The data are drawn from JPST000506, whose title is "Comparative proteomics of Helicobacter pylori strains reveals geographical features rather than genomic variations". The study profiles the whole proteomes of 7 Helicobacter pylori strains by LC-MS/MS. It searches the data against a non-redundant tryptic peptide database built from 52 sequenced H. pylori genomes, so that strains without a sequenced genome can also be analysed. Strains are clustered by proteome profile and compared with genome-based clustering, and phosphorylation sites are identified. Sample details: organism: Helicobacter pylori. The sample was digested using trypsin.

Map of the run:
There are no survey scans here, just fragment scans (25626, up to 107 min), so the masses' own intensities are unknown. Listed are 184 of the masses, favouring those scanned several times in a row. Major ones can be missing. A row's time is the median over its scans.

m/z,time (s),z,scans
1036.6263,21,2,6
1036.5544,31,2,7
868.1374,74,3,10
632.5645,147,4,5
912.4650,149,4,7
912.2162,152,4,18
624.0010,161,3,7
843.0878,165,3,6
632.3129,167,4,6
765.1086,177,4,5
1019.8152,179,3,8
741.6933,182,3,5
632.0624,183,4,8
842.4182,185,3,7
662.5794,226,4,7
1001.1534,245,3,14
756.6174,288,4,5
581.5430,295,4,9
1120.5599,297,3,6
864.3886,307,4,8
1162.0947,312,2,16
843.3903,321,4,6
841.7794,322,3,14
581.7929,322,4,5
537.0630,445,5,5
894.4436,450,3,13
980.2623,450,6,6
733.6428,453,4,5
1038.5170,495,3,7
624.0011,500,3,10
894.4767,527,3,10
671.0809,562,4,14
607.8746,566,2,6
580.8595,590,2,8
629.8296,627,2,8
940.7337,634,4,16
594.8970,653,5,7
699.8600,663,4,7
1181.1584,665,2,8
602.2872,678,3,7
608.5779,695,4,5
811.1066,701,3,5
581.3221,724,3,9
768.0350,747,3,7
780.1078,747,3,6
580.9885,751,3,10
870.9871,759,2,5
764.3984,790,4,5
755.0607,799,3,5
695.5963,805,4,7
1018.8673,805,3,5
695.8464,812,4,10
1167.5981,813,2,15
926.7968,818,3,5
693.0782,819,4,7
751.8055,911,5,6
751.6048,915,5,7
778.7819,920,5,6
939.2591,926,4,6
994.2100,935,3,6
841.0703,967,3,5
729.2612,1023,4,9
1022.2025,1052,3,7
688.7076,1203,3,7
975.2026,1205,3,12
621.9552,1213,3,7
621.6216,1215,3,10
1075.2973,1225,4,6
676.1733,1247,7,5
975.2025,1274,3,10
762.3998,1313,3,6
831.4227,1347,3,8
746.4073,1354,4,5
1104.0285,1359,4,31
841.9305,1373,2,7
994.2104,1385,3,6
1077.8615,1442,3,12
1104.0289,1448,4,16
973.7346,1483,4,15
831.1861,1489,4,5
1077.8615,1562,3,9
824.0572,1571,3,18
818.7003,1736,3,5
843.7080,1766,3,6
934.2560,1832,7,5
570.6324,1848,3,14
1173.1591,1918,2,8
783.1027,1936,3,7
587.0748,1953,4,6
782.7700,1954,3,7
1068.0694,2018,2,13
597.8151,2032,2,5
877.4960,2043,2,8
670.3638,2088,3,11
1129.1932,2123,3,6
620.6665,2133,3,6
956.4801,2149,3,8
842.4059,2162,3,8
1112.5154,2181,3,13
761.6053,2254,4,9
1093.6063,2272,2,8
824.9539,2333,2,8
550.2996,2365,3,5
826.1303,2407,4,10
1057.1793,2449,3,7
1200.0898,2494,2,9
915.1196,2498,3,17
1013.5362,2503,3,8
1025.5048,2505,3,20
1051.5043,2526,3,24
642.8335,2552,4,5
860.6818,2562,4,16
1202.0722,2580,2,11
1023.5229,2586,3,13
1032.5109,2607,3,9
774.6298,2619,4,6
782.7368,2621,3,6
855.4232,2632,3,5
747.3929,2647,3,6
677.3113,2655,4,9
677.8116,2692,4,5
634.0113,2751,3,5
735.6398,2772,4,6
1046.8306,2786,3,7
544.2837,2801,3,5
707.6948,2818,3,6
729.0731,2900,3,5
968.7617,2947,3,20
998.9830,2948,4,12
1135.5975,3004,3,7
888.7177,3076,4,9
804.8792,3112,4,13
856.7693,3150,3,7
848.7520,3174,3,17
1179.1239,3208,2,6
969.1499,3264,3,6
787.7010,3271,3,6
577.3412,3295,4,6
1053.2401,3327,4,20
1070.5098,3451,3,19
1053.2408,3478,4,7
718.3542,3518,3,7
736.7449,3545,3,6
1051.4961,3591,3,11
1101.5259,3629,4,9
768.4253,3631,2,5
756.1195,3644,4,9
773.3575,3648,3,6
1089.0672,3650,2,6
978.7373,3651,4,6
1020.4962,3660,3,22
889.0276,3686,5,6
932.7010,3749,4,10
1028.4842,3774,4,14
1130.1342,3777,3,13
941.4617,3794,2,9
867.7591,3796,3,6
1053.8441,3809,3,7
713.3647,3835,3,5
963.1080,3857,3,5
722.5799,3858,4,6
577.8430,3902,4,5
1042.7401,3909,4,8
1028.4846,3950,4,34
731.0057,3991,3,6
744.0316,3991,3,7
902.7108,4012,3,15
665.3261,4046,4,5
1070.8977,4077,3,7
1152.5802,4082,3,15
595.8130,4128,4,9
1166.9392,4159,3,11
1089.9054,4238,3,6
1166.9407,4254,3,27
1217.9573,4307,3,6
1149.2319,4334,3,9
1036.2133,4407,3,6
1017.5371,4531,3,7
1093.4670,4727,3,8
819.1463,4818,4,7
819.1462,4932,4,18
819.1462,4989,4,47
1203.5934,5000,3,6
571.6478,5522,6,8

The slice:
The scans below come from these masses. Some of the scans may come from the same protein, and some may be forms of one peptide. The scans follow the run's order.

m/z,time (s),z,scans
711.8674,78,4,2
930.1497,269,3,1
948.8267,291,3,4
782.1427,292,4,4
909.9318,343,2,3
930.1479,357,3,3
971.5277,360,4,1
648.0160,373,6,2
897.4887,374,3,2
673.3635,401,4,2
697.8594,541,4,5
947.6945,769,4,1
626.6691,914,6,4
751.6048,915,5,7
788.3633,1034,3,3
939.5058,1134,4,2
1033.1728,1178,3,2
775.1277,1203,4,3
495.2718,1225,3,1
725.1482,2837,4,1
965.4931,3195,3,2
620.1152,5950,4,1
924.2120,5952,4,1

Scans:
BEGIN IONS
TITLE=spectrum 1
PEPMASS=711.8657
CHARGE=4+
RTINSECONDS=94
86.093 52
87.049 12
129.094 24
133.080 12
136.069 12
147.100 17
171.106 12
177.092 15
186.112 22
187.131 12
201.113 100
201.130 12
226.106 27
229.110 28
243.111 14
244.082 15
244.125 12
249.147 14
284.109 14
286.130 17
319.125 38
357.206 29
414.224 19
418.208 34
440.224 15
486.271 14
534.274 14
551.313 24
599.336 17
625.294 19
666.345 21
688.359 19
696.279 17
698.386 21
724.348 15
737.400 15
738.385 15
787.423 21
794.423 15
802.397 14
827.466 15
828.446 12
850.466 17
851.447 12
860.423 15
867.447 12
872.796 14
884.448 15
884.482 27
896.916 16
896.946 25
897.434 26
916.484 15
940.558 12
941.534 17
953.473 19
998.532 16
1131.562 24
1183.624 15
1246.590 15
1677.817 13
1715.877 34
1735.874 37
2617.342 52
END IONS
Fragment ions: y4 551.313, y5 666.345, y7 850.466, b7-NH3 867.447, b7 884.482, b16^2 916.484, y10 1183.624, y14 1677.817
Sequence: (cam)-DILDKIELIGNENHGLYLADQYIK, very low
From: a variant or close relative of Bacterial non-heme ferritin (ftnA, P52093), if the peptide is right

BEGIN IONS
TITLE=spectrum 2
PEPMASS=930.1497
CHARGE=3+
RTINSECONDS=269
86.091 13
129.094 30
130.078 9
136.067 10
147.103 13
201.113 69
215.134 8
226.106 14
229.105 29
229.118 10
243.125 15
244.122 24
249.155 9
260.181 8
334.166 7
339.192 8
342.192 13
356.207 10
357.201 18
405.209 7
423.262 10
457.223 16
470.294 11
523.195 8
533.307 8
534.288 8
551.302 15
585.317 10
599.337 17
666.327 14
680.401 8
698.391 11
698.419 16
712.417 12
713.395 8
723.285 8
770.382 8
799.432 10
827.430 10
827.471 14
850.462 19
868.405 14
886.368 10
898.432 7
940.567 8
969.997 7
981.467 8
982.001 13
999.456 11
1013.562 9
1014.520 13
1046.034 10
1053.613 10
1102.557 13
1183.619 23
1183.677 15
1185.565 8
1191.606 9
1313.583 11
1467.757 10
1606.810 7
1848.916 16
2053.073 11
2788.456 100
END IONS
Fragment ions: b2 229.118, internal QYI 405.209, y3 423.262, b4 457.223, internal ILDK 470.294, y4-H2O 533.307, y4-NH3 534.288, b5 585.317, b6-H2O 680.401, b6 698.419, b7 827.430, y7 850.462, y15^2 868.405, b17^2 969.997, y18^2 1046.034, b9 1053.613, y19^2 1102.557, y10 1183.619, y16 1848.916
Sequence: DILDKIELIGNEN(deam)HGLYLADQYIK, low or DILDKIELIGN(deam)ENHGLYLADQYIK, very low
From: a variant or close relative of Bacterial non-heme ferritin (ftnA, P52093), if the peptide is right

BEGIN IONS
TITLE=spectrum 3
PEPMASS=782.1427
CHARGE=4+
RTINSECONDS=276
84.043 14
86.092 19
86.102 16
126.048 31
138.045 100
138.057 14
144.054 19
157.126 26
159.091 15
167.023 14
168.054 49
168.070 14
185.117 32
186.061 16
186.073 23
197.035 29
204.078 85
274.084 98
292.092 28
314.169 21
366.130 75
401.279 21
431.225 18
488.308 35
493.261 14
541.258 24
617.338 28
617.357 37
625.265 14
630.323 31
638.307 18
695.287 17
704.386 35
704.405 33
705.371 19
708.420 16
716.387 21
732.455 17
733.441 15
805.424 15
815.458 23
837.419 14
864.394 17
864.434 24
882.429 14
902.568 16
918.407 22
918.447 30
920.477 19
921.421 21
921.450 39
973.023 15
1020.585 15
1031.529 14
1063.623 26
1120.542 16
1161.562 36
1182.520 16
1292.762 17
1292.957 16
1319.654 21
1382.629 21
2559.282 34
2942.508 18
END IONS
Fragment ions: imm(E-H2O) 84.043, imm(W) 159.091, b3 314.169, y3 401.279, y5 617.357, y6 704.386, y7 864.434, y8 921.450, b10 1063.623, y10 1182.520, b23^2 1319.654, y12 1382.629
Sequence: ALEVANRLPVIWLHMAEC(cam)TGC(cam)SESLLR, fairly high
From: Ni/Fe hydrogenase (BIZ48_03020, A0A1Q9J9Y9)

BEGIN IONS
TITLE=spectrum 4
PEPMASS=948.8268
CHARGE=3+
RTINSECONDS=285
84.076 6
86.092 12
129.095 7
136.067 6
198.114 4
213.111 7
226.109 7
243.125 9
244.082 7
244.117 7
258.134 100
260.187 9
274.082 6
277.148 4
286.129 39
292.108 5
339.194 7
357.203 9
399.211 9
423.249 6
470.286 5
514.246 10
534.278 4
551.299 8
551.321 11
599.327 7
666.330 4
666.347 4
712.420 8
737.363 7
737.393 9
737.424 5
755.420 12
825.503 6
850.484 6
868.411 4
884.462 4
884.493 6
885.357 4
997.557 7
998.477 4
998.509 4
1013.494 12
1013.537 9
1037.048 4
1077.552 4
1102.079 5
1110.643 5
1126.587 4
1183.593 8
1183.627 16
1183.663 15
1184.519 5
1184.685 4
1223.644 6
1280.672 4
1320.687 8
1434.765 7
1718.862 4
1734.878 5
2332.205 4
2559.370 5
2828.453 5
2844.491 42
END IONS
Fragment ions: b4 514.246, y4 551.321, y5 666.347, y6 737.393, b6-H2O 737.424, b6 755.420, y7 850.484, b7 884.462, b8 997.557, y8 1013.537, y19^2 1102.079, b9 1110.643, y10 1183.627, y21^2 1223.644, y11 1320.687, y12 1434.765, b15 1718.862, y15 1734.878, y22 2559.370, precursor 2844.491
Sequence: (cam)-DILDKIELIGNENHGLYLADQYIK, medium or D(cam)ILDKIELIGNENHGLYLADQYIK, very low
From: a variant or close relative of Bacterial non-heme ferritin (ftnA, P52093), if the peptide is right

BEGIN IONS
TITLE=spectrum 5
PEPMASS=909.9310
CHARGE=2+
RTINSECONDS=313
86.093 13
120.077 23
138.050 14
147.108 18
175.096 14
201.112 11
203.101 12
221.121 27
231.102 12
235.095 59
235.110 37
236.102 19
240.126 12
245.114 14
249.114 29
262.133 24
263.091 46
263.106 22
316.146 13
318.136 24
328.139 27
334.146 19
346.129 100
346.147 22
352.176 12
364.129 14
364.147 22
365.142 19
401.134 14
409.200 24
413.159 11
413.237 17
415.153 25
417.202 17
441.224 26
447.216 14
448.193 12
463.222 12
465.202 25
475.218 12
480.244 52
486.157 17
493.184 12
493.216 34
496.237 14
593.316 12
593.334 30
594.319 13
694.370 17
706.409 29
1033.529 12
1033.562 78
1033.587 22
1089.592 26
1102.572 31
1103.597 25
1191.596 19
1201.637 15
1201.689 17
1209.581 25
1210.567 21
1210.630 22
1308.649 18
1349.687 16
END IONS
Fragment ions: none
Sequence: no confident match

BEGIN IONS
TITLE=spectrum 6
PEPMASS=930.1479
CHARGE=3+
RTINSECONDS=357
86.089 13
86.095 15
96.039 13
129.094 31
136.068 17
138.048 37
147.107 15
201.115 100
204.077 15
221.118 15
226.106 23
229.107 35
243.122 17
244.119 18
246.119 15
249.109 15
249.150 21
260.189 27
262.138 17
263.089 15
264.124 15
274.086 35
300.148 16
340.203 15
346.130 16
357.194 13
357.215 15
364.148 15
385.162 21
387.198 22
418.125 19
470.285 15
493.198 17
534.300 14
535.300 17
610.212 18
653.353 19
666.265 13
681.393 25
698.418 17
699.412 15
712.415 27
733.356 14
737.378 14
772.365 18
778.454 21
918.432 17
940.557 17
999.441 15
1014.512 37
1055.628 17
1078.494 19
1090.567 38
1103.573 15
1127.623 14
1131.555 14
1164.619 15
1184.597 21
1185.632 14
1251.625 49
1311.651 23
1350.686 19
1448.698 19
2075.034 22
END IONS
Fragment ions: none
Sequence: no reliable match

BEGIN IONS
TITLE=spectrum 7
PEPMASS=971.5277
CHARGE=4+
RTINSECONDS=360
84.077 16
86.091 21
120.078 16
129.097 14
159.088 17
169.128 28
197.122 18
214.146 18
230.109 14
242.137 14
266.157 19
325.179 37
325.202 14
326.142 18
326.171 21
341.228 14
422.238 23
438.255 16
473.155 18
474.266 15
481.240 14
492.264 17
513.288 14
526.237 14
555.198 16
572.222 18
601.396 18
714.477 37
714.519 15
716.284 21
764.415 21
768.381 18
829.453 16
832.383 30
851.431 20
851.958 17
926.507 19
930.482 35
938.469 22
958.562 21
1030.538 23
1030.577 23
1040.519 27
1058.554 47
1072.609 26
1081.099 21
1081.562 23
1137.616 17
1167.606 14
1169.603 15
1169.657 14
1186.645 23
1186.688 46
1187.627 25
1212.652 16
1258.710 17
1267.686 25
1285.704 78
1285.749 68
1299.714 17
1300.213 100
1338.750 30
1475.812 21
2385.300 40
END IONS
Fragment ions: imm(F) 120.078, y3 422.238, b5 601.396, b6 714.477, y16^2 930.482, b8 958.562, y18^2 1030.538, b9 1072.609, y20^2 1137.616, b10-NH3 1169.603, b10 1186.645, b11-H2O 1267.686, b11 1285.704, y23^2 1299.714, y11 1338.750, y12 1475.812
Sequence: KLIVFLN(deam)ENNVPVQLTSISAPEHKFEGLTQIFQK, medium or KLIVFLNEN(deam)NVPVQLTSISAPEHKFEGLTQIFQK, very low
From: Bacterial non-heme ferritin (ftnA, P52093)

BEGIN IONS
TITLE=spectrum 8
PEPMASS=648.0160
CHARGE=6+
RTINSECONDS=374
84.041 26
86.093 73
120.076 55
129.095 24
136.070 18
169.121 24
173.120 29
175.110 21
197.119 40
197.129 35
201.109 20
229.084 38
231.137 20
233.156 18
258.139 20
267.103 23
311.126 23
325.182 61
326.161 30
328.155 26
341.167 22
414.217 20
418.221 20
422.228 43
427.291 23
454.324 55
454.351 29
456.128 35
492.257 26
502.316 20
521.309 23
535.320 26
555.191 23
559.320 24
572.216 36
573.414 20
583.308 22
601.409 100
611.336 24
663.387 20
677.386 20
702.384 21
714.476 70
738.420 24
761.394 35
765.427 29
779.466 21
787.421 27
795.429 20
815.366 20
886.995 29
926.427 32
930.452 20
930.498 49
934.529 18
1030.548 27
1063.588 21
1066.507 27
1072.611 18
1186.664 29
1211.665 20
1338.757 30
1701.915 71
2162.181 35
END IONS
Fragment ions: internal PEHK 492.257, y4 535.320, a5 573.414, b5 601.409, y5 663.387, y12^2 738.420, y16^2 930.498, y8 934.529, y18^2 1030.548, y9 1063.588, b9 1072.611, b10 1186.664, y11 1338.757, y14 1701.915
Sequence: KLIVFLNEN(deam)NVPVQLTSISAPEHKFEGLTQIFQK, low or KLIVFLN(deam)ENNVPVQLTSISAPEHKFEGLTQIFQK, very low
From: Bacterial non-heme ferritin (ftnA, P52093)

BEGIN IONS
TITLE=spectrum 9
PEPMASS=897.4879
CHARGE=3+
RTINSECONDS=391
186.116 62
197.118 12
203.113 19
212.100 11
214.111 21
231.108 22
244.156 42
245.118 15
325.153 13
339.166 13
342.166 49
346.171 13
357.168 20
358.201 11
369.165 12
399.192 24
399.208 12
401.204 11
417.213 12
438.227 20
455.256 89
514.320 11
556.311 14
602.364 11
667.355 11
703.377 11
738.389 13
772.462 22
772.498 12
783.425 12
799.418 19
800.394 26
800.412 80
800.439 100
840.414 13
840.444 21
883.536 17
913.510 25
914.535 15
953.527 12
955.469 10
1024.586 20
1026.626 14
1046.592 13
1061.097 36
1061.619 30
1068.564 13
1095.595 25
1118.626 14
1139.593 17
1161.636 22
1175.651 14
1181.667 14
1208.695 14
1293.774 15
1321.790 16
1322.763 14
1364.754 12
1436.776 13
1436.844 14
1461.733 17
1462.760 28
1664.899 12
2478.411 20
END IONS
Fragment ions: b3-NH3 325.153, b4-NH3 438.227, b4 455.256, y5 556.311, y6 703.377, y7 800.439, y8 913.510, y19^2 1061.097, b20^2 1118.626, b15 1664.899
Sequence: NVQIDPLFRPNDIAAIIPFTPNPK, fairly high
From: TonB-dependent receptor (AM496_06355, A0ABD4B4G9)

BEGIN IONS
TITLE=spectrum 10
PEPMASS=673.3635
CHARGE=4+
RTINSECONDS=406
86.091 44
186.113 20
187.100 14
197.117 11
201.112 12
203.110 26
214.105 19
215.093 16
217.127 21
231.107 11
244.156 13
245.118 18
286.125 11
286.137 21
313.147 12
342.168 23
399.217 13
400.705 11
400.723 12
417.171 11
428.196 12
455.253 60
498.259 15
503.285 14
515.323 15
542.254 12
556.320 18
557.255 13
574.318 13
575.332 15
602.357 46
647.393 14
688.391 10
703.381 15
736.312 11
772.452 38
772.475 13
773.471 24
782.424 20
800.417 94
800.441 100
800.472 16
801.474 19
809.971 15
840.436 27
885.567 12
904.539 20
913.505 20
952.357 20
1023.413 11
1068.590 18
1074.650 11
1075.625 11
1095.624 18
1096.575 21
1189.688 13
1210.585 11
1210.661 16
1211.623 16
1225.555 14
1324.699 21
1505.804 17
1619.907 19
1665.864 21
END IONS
The same neutral mass as scan 9, in a different charge state and at about the same time. Shared peaks include that scan's b4, y5, y6, y7 and y8.
Fragment ions: y7^2 400.723, b4 455.253, y5 556.320, y6 703.381, y7-H2O 782.424, y7 800.441, y8 913.505, b13-NH3 1505.804
Sequence: NVQIDPLFRPNDIAAIIPFTPNPK, low
From: TonB-dependent receptor (AM496_06355, A0ABD4B4G9), if the peptide is right

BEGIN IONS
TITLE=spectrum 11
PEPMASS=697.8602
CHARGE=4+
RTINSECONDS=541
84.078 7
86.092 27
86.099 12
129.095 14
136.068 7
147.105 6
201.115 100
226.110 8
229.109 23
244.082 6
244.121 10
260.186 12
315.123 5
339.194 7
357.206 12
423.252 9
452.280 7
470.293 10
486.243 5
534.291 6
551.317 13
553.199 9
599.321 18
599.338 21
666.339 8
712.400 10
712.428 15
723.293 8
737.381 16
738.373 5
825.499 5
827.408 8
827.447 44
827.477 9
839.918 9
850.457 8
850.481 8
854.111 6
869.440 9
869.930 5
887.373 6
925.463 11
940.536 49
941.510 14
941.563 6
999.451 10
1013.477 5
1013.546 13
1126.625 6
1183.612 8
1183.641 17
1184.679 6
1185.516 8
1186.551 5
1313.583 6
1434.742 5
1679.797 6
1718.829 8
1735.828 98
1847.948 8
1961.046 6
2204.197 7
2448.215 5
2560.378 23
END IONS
Fragment ions: imm(L/I) 86.099, y3 423.252, y4-NH3 534.291, y4 551.317, y5 666.339, y6 737.381, b7 827.447, y14^2 839.918, y7 850.457, y22^3 854.111, b8 940.536, y8 1013.546, y9 1126.625, b21^2 1183.612, y10 1183.641, y12 1434.742, y15-NH3 1718.829, y15 1735.828, y22 2560.378
Sequence: DILDKIELIGN(deam)ENHGLYLADQYIK, medium or DILDKIELIGNEN(deam)HGLYLADQYIK, very low or DILDKIELIGNENHGLYLADQYIK isolated at M+1, very low
From: a variant or close relative of Bacterial non-heme ferritin (ftnA, P52093)

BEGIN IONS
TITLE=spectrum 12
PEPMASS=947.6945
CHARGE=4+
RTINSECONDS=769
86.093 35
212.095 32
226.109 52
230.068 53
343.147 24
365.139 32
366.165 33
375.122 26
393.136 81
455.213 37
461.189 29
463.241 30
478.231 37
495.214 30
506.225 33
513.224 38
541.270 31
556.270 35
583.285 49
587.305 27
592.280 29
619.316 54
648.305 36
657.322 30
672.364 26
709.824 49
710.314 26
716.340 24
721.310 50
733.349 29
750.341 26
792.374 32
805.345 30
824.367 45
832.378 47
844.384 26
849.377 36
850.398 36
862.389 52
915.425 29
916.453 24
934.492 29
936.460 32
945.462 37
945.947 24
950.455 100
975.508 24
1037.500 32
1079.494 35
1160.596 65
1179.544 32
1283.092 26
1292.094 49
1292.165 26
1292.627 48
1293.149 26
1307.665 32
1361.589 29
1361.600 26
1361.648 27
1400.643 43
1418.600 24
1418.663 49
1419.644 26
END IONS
Fragment ions: a3 365.139, b3 393.136, y3 463.241, a4 478.231, b4 506.225, y4 592.280, b5 619.316, y13^2 709.824, b6 750.341, y6 792.374, y15^2 824.367, b7-NH3 832.378, y7 849.377, y17-H2O^2 945.462, y17-NH3^2 945.947, y8 950.455, y9 1079.494, y21^2 1179.544, y23-H2O^2 1283.092, y23^2 1292.094, y12 1361.600, y13-H2O 1400.643
Sequence: N(deam)NYILMVEGGIPQGTEYFLTQGPNAETGAEEC(cam)RK, low or NN(deam)YILMVEGGIPQGTEYFLTQGPNAETGAEEC(cam)RK, low
From: Ni/Fe hydrogenase (BIZ48_03020, A0A1Q9J9Y9)

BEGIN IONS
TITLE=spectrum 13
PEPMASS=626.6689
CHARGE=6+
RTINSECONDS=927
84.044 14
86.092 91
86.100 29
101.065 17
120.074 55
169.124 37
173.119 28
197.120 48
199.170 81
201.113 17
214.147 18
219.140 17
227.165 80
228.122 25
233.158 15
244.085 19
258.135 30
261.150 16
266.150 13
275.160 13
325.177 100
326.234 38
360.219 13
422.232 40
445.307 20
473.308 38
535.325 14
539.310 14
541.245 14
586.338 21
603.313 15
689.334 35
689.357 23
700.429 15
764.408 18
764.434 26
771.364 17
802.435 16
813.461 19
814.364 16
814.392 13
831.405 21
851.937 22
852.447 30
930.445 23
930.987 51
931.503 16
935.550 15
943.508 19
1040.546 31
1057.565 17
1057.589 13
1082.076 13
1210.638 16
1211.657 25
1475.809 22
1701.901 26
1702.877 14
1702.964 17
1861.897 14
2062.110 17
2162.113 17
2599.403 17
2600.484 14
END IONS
Fragment ions: none
Sequence: not identified

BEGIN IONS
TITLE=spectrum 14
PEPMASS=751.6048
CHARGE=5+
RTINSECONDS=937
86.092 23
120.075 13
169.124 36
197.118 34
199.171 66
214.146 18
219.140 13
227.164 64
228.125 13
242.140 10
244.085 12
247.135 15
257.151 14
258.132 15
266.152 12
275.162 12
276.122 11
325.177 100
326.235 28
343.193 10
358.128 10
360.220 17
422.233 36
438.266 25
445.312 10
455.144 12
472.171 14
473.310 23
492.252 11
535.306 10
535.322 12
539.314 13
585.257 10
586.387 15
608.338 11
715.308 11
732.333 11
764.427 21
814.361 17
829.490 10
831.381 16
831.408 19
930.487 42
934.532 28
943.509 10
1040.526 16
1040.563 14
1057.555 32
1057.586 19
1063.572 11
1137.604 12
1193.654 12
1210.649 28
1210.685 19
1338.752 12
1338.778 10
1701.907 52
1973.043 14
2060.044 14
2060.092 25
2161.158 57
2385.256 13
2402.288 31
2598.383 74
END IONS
Fragment ions: y3 422.233, internal PVQL 438.266, b4 473.310, internal PEHK 492.252, y4 535.322, internal PVQLT 539.314, b5 586.387, y6 764.427, b7 829.490, y16^2 930.487, y8 934.532, b8 943.509, b9-NH3 1040.526, b9 1057.555, y9 1063.572, y20^2 1137.604, y10 1210.649, y11 1338.752, y14 1701.907, y17 1973.043, y18 2060.092, y19 2161.158, y21-NH3 2385.256, y21 2402.288, y23 2598.383
Sequence: LIVFLNENNVPVQLTSISAPEHKFEGLTQIFQK, high
From: Bacterial non-heme ferritin (ftnA, P52093)

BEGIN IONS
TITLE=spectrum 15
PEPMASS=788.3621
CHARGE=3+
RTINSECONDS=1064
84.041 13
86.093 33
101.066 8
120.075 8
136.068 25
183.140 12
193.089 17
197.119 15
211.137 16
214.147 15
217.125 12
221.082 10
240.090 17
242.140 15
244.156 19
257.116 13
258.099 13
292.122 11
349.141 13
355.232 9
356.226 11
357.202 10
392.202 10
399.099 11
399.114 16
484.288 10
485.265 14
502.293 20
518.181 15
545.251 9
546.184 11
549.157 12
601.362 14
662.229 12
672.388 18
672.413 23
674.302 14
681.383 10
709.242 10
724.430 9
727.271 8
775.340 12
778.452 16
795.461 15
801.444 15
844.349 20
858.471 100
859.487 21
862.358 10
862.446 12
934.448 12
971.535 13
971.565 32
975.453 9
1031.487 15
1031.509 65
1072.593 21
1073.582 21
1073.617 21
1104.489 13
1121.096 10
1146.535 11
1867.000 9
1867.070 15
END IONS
Fragment ions: b4-H2O 399.114, y4-H2O 484.288, y4-NH3 485.265, y4 502.293, b5-H2O 546.184, y5 601.362, y6 672.413, b6-H2O 709.242, b6 727.271, y7 801.444, y8 858.471, y9 971.565
Sequence: EDDGFYMSVGYQIGEAVQQVK, fairly high
From: SabA N-terminal extracellular adhesion domain-containing protein (B0X56_07915, A0ABD6QV62)

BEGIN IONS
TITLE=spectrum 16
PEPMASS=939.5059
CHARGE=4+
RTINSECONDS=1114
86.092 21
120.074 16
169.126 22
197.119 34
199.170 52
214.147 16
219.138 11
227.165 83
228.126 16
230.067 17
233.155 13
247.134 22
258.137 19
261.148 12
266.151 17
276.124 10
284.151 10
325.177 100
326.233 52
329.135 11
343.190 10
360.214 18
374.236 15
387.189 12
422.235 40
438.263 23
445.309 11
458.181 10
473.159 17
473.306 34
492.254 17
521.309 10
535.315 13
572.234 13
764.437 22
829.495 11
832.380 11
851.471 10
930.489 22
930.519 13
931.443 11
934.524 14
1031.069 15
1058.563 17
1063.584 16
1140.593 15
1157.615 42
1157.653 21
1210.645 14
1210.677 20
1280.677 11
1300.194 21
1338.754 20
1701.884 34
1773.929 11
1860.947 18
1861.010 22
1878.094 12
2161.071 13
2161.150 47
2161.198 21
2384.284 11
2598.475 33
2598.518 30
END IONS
Fragment ions: y3 422.235, b4 473.306, internal PEHK 492.254, y4 535.315, y6 764.437, b7 829.495, y16^2 930.489, y8 934.524, b9 1058.563, y9 1063.584, b10-NH3 1140.593, b10 1157.615, y10 1210.645, y11 1338.754, y14 1701.884, y19 2161.150, y21-H2O 2384.284
Sequence: LIVFLNENN(deam)VPVQLTSISAPEHKFEGLTQIFQK, low or LIVFLNEN(deam)NVPVQLTSISAPEHKFEGLTQIFQK, very low or LIVFLN(deam)ENNVPVQLTSISAPEHKFEGLTQIFQK, very low
From: Bacterial non-heme ferritin (ftnA, P52093)

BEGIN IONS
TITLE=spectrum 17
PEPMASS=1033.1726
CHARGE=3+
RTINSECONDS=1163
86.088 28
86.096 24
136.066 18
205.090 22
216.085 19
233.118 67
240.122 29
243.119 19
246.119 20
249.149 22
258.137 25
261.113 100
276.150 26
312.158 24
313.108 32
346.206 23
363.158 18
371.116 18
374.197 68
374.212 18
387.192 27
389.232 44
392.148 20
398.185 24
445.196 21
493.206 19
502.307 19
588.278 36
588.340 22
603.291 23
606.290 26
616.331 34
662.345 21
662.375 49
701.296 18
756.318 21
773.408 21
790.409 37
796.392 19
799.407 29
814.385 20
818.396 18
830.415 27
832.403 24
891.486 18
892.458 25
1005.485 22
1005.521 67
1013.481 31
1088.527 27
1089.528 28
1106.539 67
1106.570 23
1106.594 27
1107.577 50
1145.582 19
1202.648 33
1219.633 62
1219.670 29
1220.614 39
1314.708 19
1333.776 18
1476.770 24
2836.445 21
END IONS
Fragment ions: imm(L/I) 86.096, y2 276.150, y6-NH3^2 387.192, y3 389.232, b4 493.206, b5-H2O 588.278, b5 606.290, internal PYILE 616.331, y5 662.345, y6 790.409, b7-H2O 830.415, y8 1005.521, y9-H2O 1088.527, y9-NH3 1089.528, y9 1106.539, y10 1219.633, y11-H2O 1314.708, y13 1476.770
Sequence: TMPYILEGGSIESDGAGSILTNTQC(cam)LLEK, fairly high
From: Agmatine/peptidylarginine deiminase (HG562_00245, A0AAE7P5M7)

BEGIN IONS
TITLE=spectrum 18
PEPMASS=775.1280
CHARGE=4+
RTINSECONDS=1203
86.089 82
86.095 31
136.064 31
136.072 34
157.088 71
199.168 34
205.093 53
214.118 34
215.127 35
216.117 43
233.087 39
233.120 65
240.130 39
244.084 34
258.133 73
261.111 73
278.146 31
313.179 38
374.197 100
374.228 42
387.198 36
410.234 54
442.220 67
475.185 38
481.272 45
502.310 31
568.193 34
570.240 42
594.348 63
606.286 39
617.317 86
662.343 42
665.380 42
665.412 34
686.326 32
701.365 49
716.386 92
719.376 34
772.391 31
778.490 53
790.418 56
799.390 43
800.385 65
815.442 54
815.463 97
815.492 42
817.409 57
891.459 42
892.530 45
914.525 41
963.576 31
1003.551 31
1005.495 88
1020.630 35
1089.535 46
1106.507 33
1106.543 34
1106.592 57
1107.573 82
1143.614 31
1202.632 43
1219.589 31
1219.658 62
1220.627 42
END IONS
Same neutral mass as scan 17, at another charge. Recurring here: that scan's b5, y5, y6, y9 and y10.
Fragment ions: imm(L/I) 86.095, y6-NH3^2 387.198, y4 502.310, b5 606.286, y5 662.343, b6-H2O 701.365, b6 719.376, y6-H2O 772.391, y6 790.418, y7 891.459, y8 1005.495, y9-NH3 1089.535, y9 1106.543, y10-NH3 1202.632, y10 1219.658
Sequence: TMPYILEGGSIESDGAGSILTNTQC(cam)LLEK, fairly high
From: Agmatine/peptidylarginine deiminase (HG562_00245, A0AAE7P5M7)
Apparently also in the isolation window: APLAQIAINAGYDGGVVVNEVQK (3+), giving b5 481.272, y5 617.317, y6 716.386, y8 914.525

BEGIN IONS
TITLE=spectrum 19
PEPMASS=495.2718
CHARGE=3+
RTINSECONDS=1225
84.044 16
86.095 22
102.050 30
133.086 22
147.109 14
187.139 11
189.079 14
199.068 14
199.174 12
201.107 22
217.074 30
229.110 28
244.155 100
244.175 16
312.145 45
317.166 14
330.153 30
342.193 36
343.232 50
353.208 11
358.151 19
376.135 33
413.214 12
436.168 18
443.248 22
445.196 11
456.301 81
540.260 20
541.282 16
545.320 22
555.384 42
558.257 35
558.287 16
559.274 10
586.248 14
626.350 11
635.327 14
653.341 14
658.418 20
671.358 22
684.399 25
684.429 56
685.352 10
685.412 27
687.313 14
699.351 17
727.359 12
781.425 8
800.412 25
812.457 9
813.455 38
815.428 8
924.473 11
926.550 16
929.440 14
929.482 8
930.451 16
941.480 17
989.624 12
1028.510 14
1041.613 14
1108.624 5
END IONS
Fragment ions: imm(E-H2O) 84.044, imm(L/I) 86.095, b2-H2O 199.068, y3 343.232, b4 443.248, b5-H2O 540.260, y5 555.384, b6-H2O 653.341, b6 671.358, y6 684.429, y8 926.550, b8 929.440, b9 1028.510
Sequence: DTLLDLEEVIVPK, high
From: Potassium channel protein (kch, A0A377RLP7)

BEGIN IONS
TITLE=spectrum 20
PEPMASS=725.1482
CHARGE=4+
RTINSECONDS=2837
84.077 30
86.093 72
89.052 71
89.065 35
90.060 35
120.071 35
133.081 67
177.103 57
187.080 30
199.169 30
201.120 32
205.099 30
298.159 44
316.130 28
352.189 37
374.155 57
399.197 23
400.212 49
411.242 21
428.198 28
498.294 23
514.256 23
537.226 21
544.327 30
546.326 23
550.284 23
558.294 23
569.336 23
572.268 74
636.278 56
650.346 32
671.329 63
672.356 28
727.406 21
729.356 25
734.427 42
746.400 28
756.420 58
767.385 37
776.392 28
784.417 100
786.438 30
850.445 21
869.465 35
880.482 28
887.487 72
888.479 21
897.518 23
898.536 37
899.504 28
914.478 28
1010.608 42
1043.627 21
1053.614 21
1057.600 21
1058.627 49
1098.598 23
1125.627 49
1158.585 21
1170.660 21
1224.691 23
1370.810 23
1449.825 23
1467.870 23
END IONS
Fragment ions: none
Sequence: no confident match

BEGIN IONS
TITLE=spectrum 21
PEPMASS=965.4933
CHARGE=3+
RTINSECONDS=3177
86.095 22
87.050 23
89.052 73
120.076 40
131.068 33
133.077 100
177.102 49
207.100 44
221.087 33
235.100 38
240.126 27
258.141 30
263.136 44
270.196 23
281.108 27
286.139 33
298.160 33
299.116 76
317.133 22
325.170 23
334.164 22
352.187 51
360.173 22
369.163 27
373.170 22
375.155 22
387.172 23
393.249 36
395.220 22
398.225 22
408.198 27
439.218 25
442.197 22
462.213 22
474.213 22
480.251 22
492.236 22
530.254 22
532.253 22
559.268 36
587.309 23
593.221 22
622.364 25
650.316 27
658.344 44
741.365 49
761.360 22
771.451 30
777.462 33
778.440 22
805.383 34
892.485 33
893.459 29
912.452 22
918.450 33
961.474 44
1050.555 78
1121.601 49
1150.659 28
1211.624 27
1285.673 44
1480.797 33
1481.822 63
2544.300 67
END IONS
Fragment ions: imm(L/I) 86.095, a3 258.141, b3 286.139, b4 373.170, y3 393.249, y7 777.462, b8 805.383, y8 892.485, b9 918.450, y10 1050.555, y11 1121.601, y14 1480.797
Sequence: GVESGIDFIAPLNTPVYASADGIVDFVK, fairly high
From: M23 family metallopeptidase (RGC53_03905, A0AAW8XGP6)

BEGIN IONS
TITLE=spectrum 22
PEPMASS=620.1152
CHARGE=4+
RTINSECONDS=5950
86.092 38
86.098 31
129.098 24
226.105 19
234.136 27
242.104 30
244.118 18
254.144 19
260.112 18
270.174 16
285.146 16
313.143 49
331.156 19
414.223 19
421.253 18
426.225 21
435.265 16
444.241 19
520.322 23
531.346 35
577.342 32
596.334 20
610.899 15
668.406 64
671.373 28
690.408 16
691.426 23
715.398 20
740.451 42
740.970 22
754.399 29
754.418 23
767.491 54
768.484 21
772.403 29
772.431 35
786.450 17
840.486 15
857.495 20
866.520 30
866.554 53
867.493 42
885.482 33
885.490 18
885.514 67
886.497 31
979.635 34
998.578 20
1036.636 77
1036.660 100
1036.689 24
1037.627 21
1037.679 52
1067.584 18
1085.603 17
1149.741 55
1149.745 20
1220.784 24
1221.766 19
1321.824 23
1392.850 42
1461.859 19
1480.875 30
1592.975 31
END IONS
Fragment ions: imm(L/I) 86.098, y12^2 610.899, b7 671.373, y15^2 740.451, b8-H2O 754.418, y7 767.491, b8 772.431, y8 866.554, b9-H2O 867.493, b9 885.514, y9 979.635, b10 998.578, y10 1036.660, b11 1085.603, y11 1149.741, y12 1220.784, y13 1321.824, y14 1392.850, y15-H2O 1461.859, y16 1592.975
Sequence: VADKVGTTLLSATAIGIVAHVLLSK, high
From: a variant or close relative of Ni/Fe hydrogenase (BIZ48_03020, A0A1Q9J9Y9)

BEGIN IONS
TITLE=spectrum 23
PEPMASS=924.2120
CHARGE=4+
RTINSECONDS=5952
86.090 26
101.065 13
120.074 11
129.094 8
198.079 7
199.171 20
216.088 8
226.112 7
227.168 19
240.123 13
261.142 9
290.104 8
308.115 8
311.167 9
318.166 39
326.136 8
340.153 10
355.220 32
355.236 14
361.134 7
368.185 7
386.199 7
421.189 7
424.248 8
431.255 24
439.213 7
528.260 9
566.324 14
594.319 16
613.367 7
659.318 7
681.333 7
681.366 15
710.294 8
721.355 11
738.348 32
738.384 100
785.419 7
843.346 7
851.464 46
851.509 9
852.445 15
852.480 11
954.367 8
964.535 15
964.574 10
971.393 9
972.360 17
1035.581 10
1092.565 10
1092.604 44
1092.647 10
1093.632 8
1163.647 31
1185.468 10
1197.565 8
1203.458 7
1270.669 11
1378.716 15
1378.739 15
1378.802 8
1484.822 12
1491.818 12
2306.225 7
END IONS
Fragment ions: b3 355.236, internal ESSG 361.134, y4 431.255, b5 566.324, y5 594.319, b6 681.366, b7-NH3 721.355, b7 738.384, y8 851.464, y9 964.535, y10 1035.581, y11 1092.604, y12 1163.647, b13 1197.565, y15 1378.739, y16 1491.818
Sequence: LIQPNN(deam)GGSGGSNESSGFGLGSAILGSAAGAILGSYIGNK, low or LIQPNNGGSGGSNESSGFGLGSAILGSAAGAILGSYIGNK isolated at M+1, very low or LIQPNNGGSGGSN(deam)ESSGFGLGSAILGSAAGAILGSYIGNK, very low
From: a variant or close relative of UPF0323 lipoprotein HP_0232 (HP_0232, O25018), if the peptide is right

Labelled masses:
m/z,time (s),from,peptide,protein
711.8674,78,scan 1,(cam)-DILDKIELIGNENHGLYLADQYIK (only a guess),"a variant or close relative of ftnA, if the peptide is right"
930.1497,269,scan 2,DILDKIELIGNEN(deam)HGLYLADQYIK (only a guess),"a variant or close relative of ftnA, if the peptide is right"
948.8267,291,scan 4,(cam)-DILDKIELIGNENHGLYLADQYIK (uncertain),"a variant or close relative of ftnA, if the peptide is right"
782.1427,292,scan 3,ALEVANRLPVIWLHMAEC(cam)TGC(cam)SESLLR,Ni/Fe hydrogenase (A0A1Q9J9Y9)
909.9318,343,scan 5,unknown,-
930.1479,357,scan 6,unknown,-
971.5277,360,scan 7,KLIVFLN(deam)ENNVPVQLTSISAPEHKFEGLTQIFQK (site uncertain),ftnA
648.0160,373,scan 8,KLIVFLNEN(deam)NVPVQLTSISAPEHKFEGLTQIFQK (site uncertain),ftnA
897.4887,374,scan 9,NVQIDPLFRPNDIAAIIPFTPNPK,TonB-dependent receptor (A0ABD4B4G9)
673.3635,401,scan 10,NVQIDPLFRPNDIAAIIPFTPNPK (uncertain),"TonB-dependent receptor (A0ABD4B4G9), if the peptide is right"
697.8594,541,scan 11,DILDKIELIGN(deam)ENHGLYLADQYIK (modification uncertain),a variant or close relative of ftnA
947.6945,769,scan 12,N(deam)NYILMVEGGIPQGTEYFLTQGPNAETGAEEC(cam)RK (site uncertain),Ni/Fe hydrogenase (A0A1Q9J9Y9)
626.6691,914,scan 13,unknown,-
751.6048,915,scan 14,LIVFLNENNVPVQLTSISAPEHKFEGLTQIFQK,ftnA
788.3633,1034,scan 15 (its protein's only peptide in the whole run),EDDGFYMSVGYQIGEAVQQVK,SabA N-terminal extracellular adhesion domain-containing protein (A0ABD6QV62) (rests on one peptide)
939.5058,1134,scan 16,LIVFLNENN(deam)VPVQLTSISAPEHKFEGLTQIFQK (site uncertain),ftnA
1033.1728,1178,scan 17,TMPYILEGGSIESDGAGSILTNTQC(cam)LLEK,Agmatine/peptidylarginine deiminase (A0AAE7P5M7)
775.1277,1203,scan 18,TMPYILEGGSIESDGAGSILTNTQC(cam)LLEK,Agmatine/peptidylarginine deiminase (A0AAE7P5M7)
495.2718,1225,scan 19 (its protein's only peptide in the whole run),DTLLDLEEVIVPK,kch (rests on one peptide)
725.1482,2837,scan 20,unknown,-
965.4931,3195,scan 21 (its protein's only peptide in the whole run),GVESGIDFIAPLNTPVYASADGIVDFVK,M23 family metallopeptidase (A0AAW8XGP6) (rests on one peptide)
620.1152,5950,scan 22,VADKVGTTLLSATAIGIVAHVLLSK,a variant or close relative of Ni/Fe hydrogenase (A0A1Q9J9Y9)
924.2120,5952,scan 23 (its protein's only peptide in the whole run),LIQPNN(deam)GGSGGSNESSGFGLGSAILGSAAGAILGSYIGNK (only a guess),"a variant or close relative of HP_0232, if the peptide is right (rests on one peptide)"

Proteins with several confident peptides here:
- Scans 3, 12 and 22: 3 peptides of Ni/Fe hydrogenase (BIZ48_03020, A0A1Q9J9Y9) or of its close relatives.
- Scans 7, 8, 11, 14 and 16: 3 peptides of Bacterial non-heme ferritin (ftnA, P52093) or of its close relatives. Scans 1, 2 and 4 may belong here too.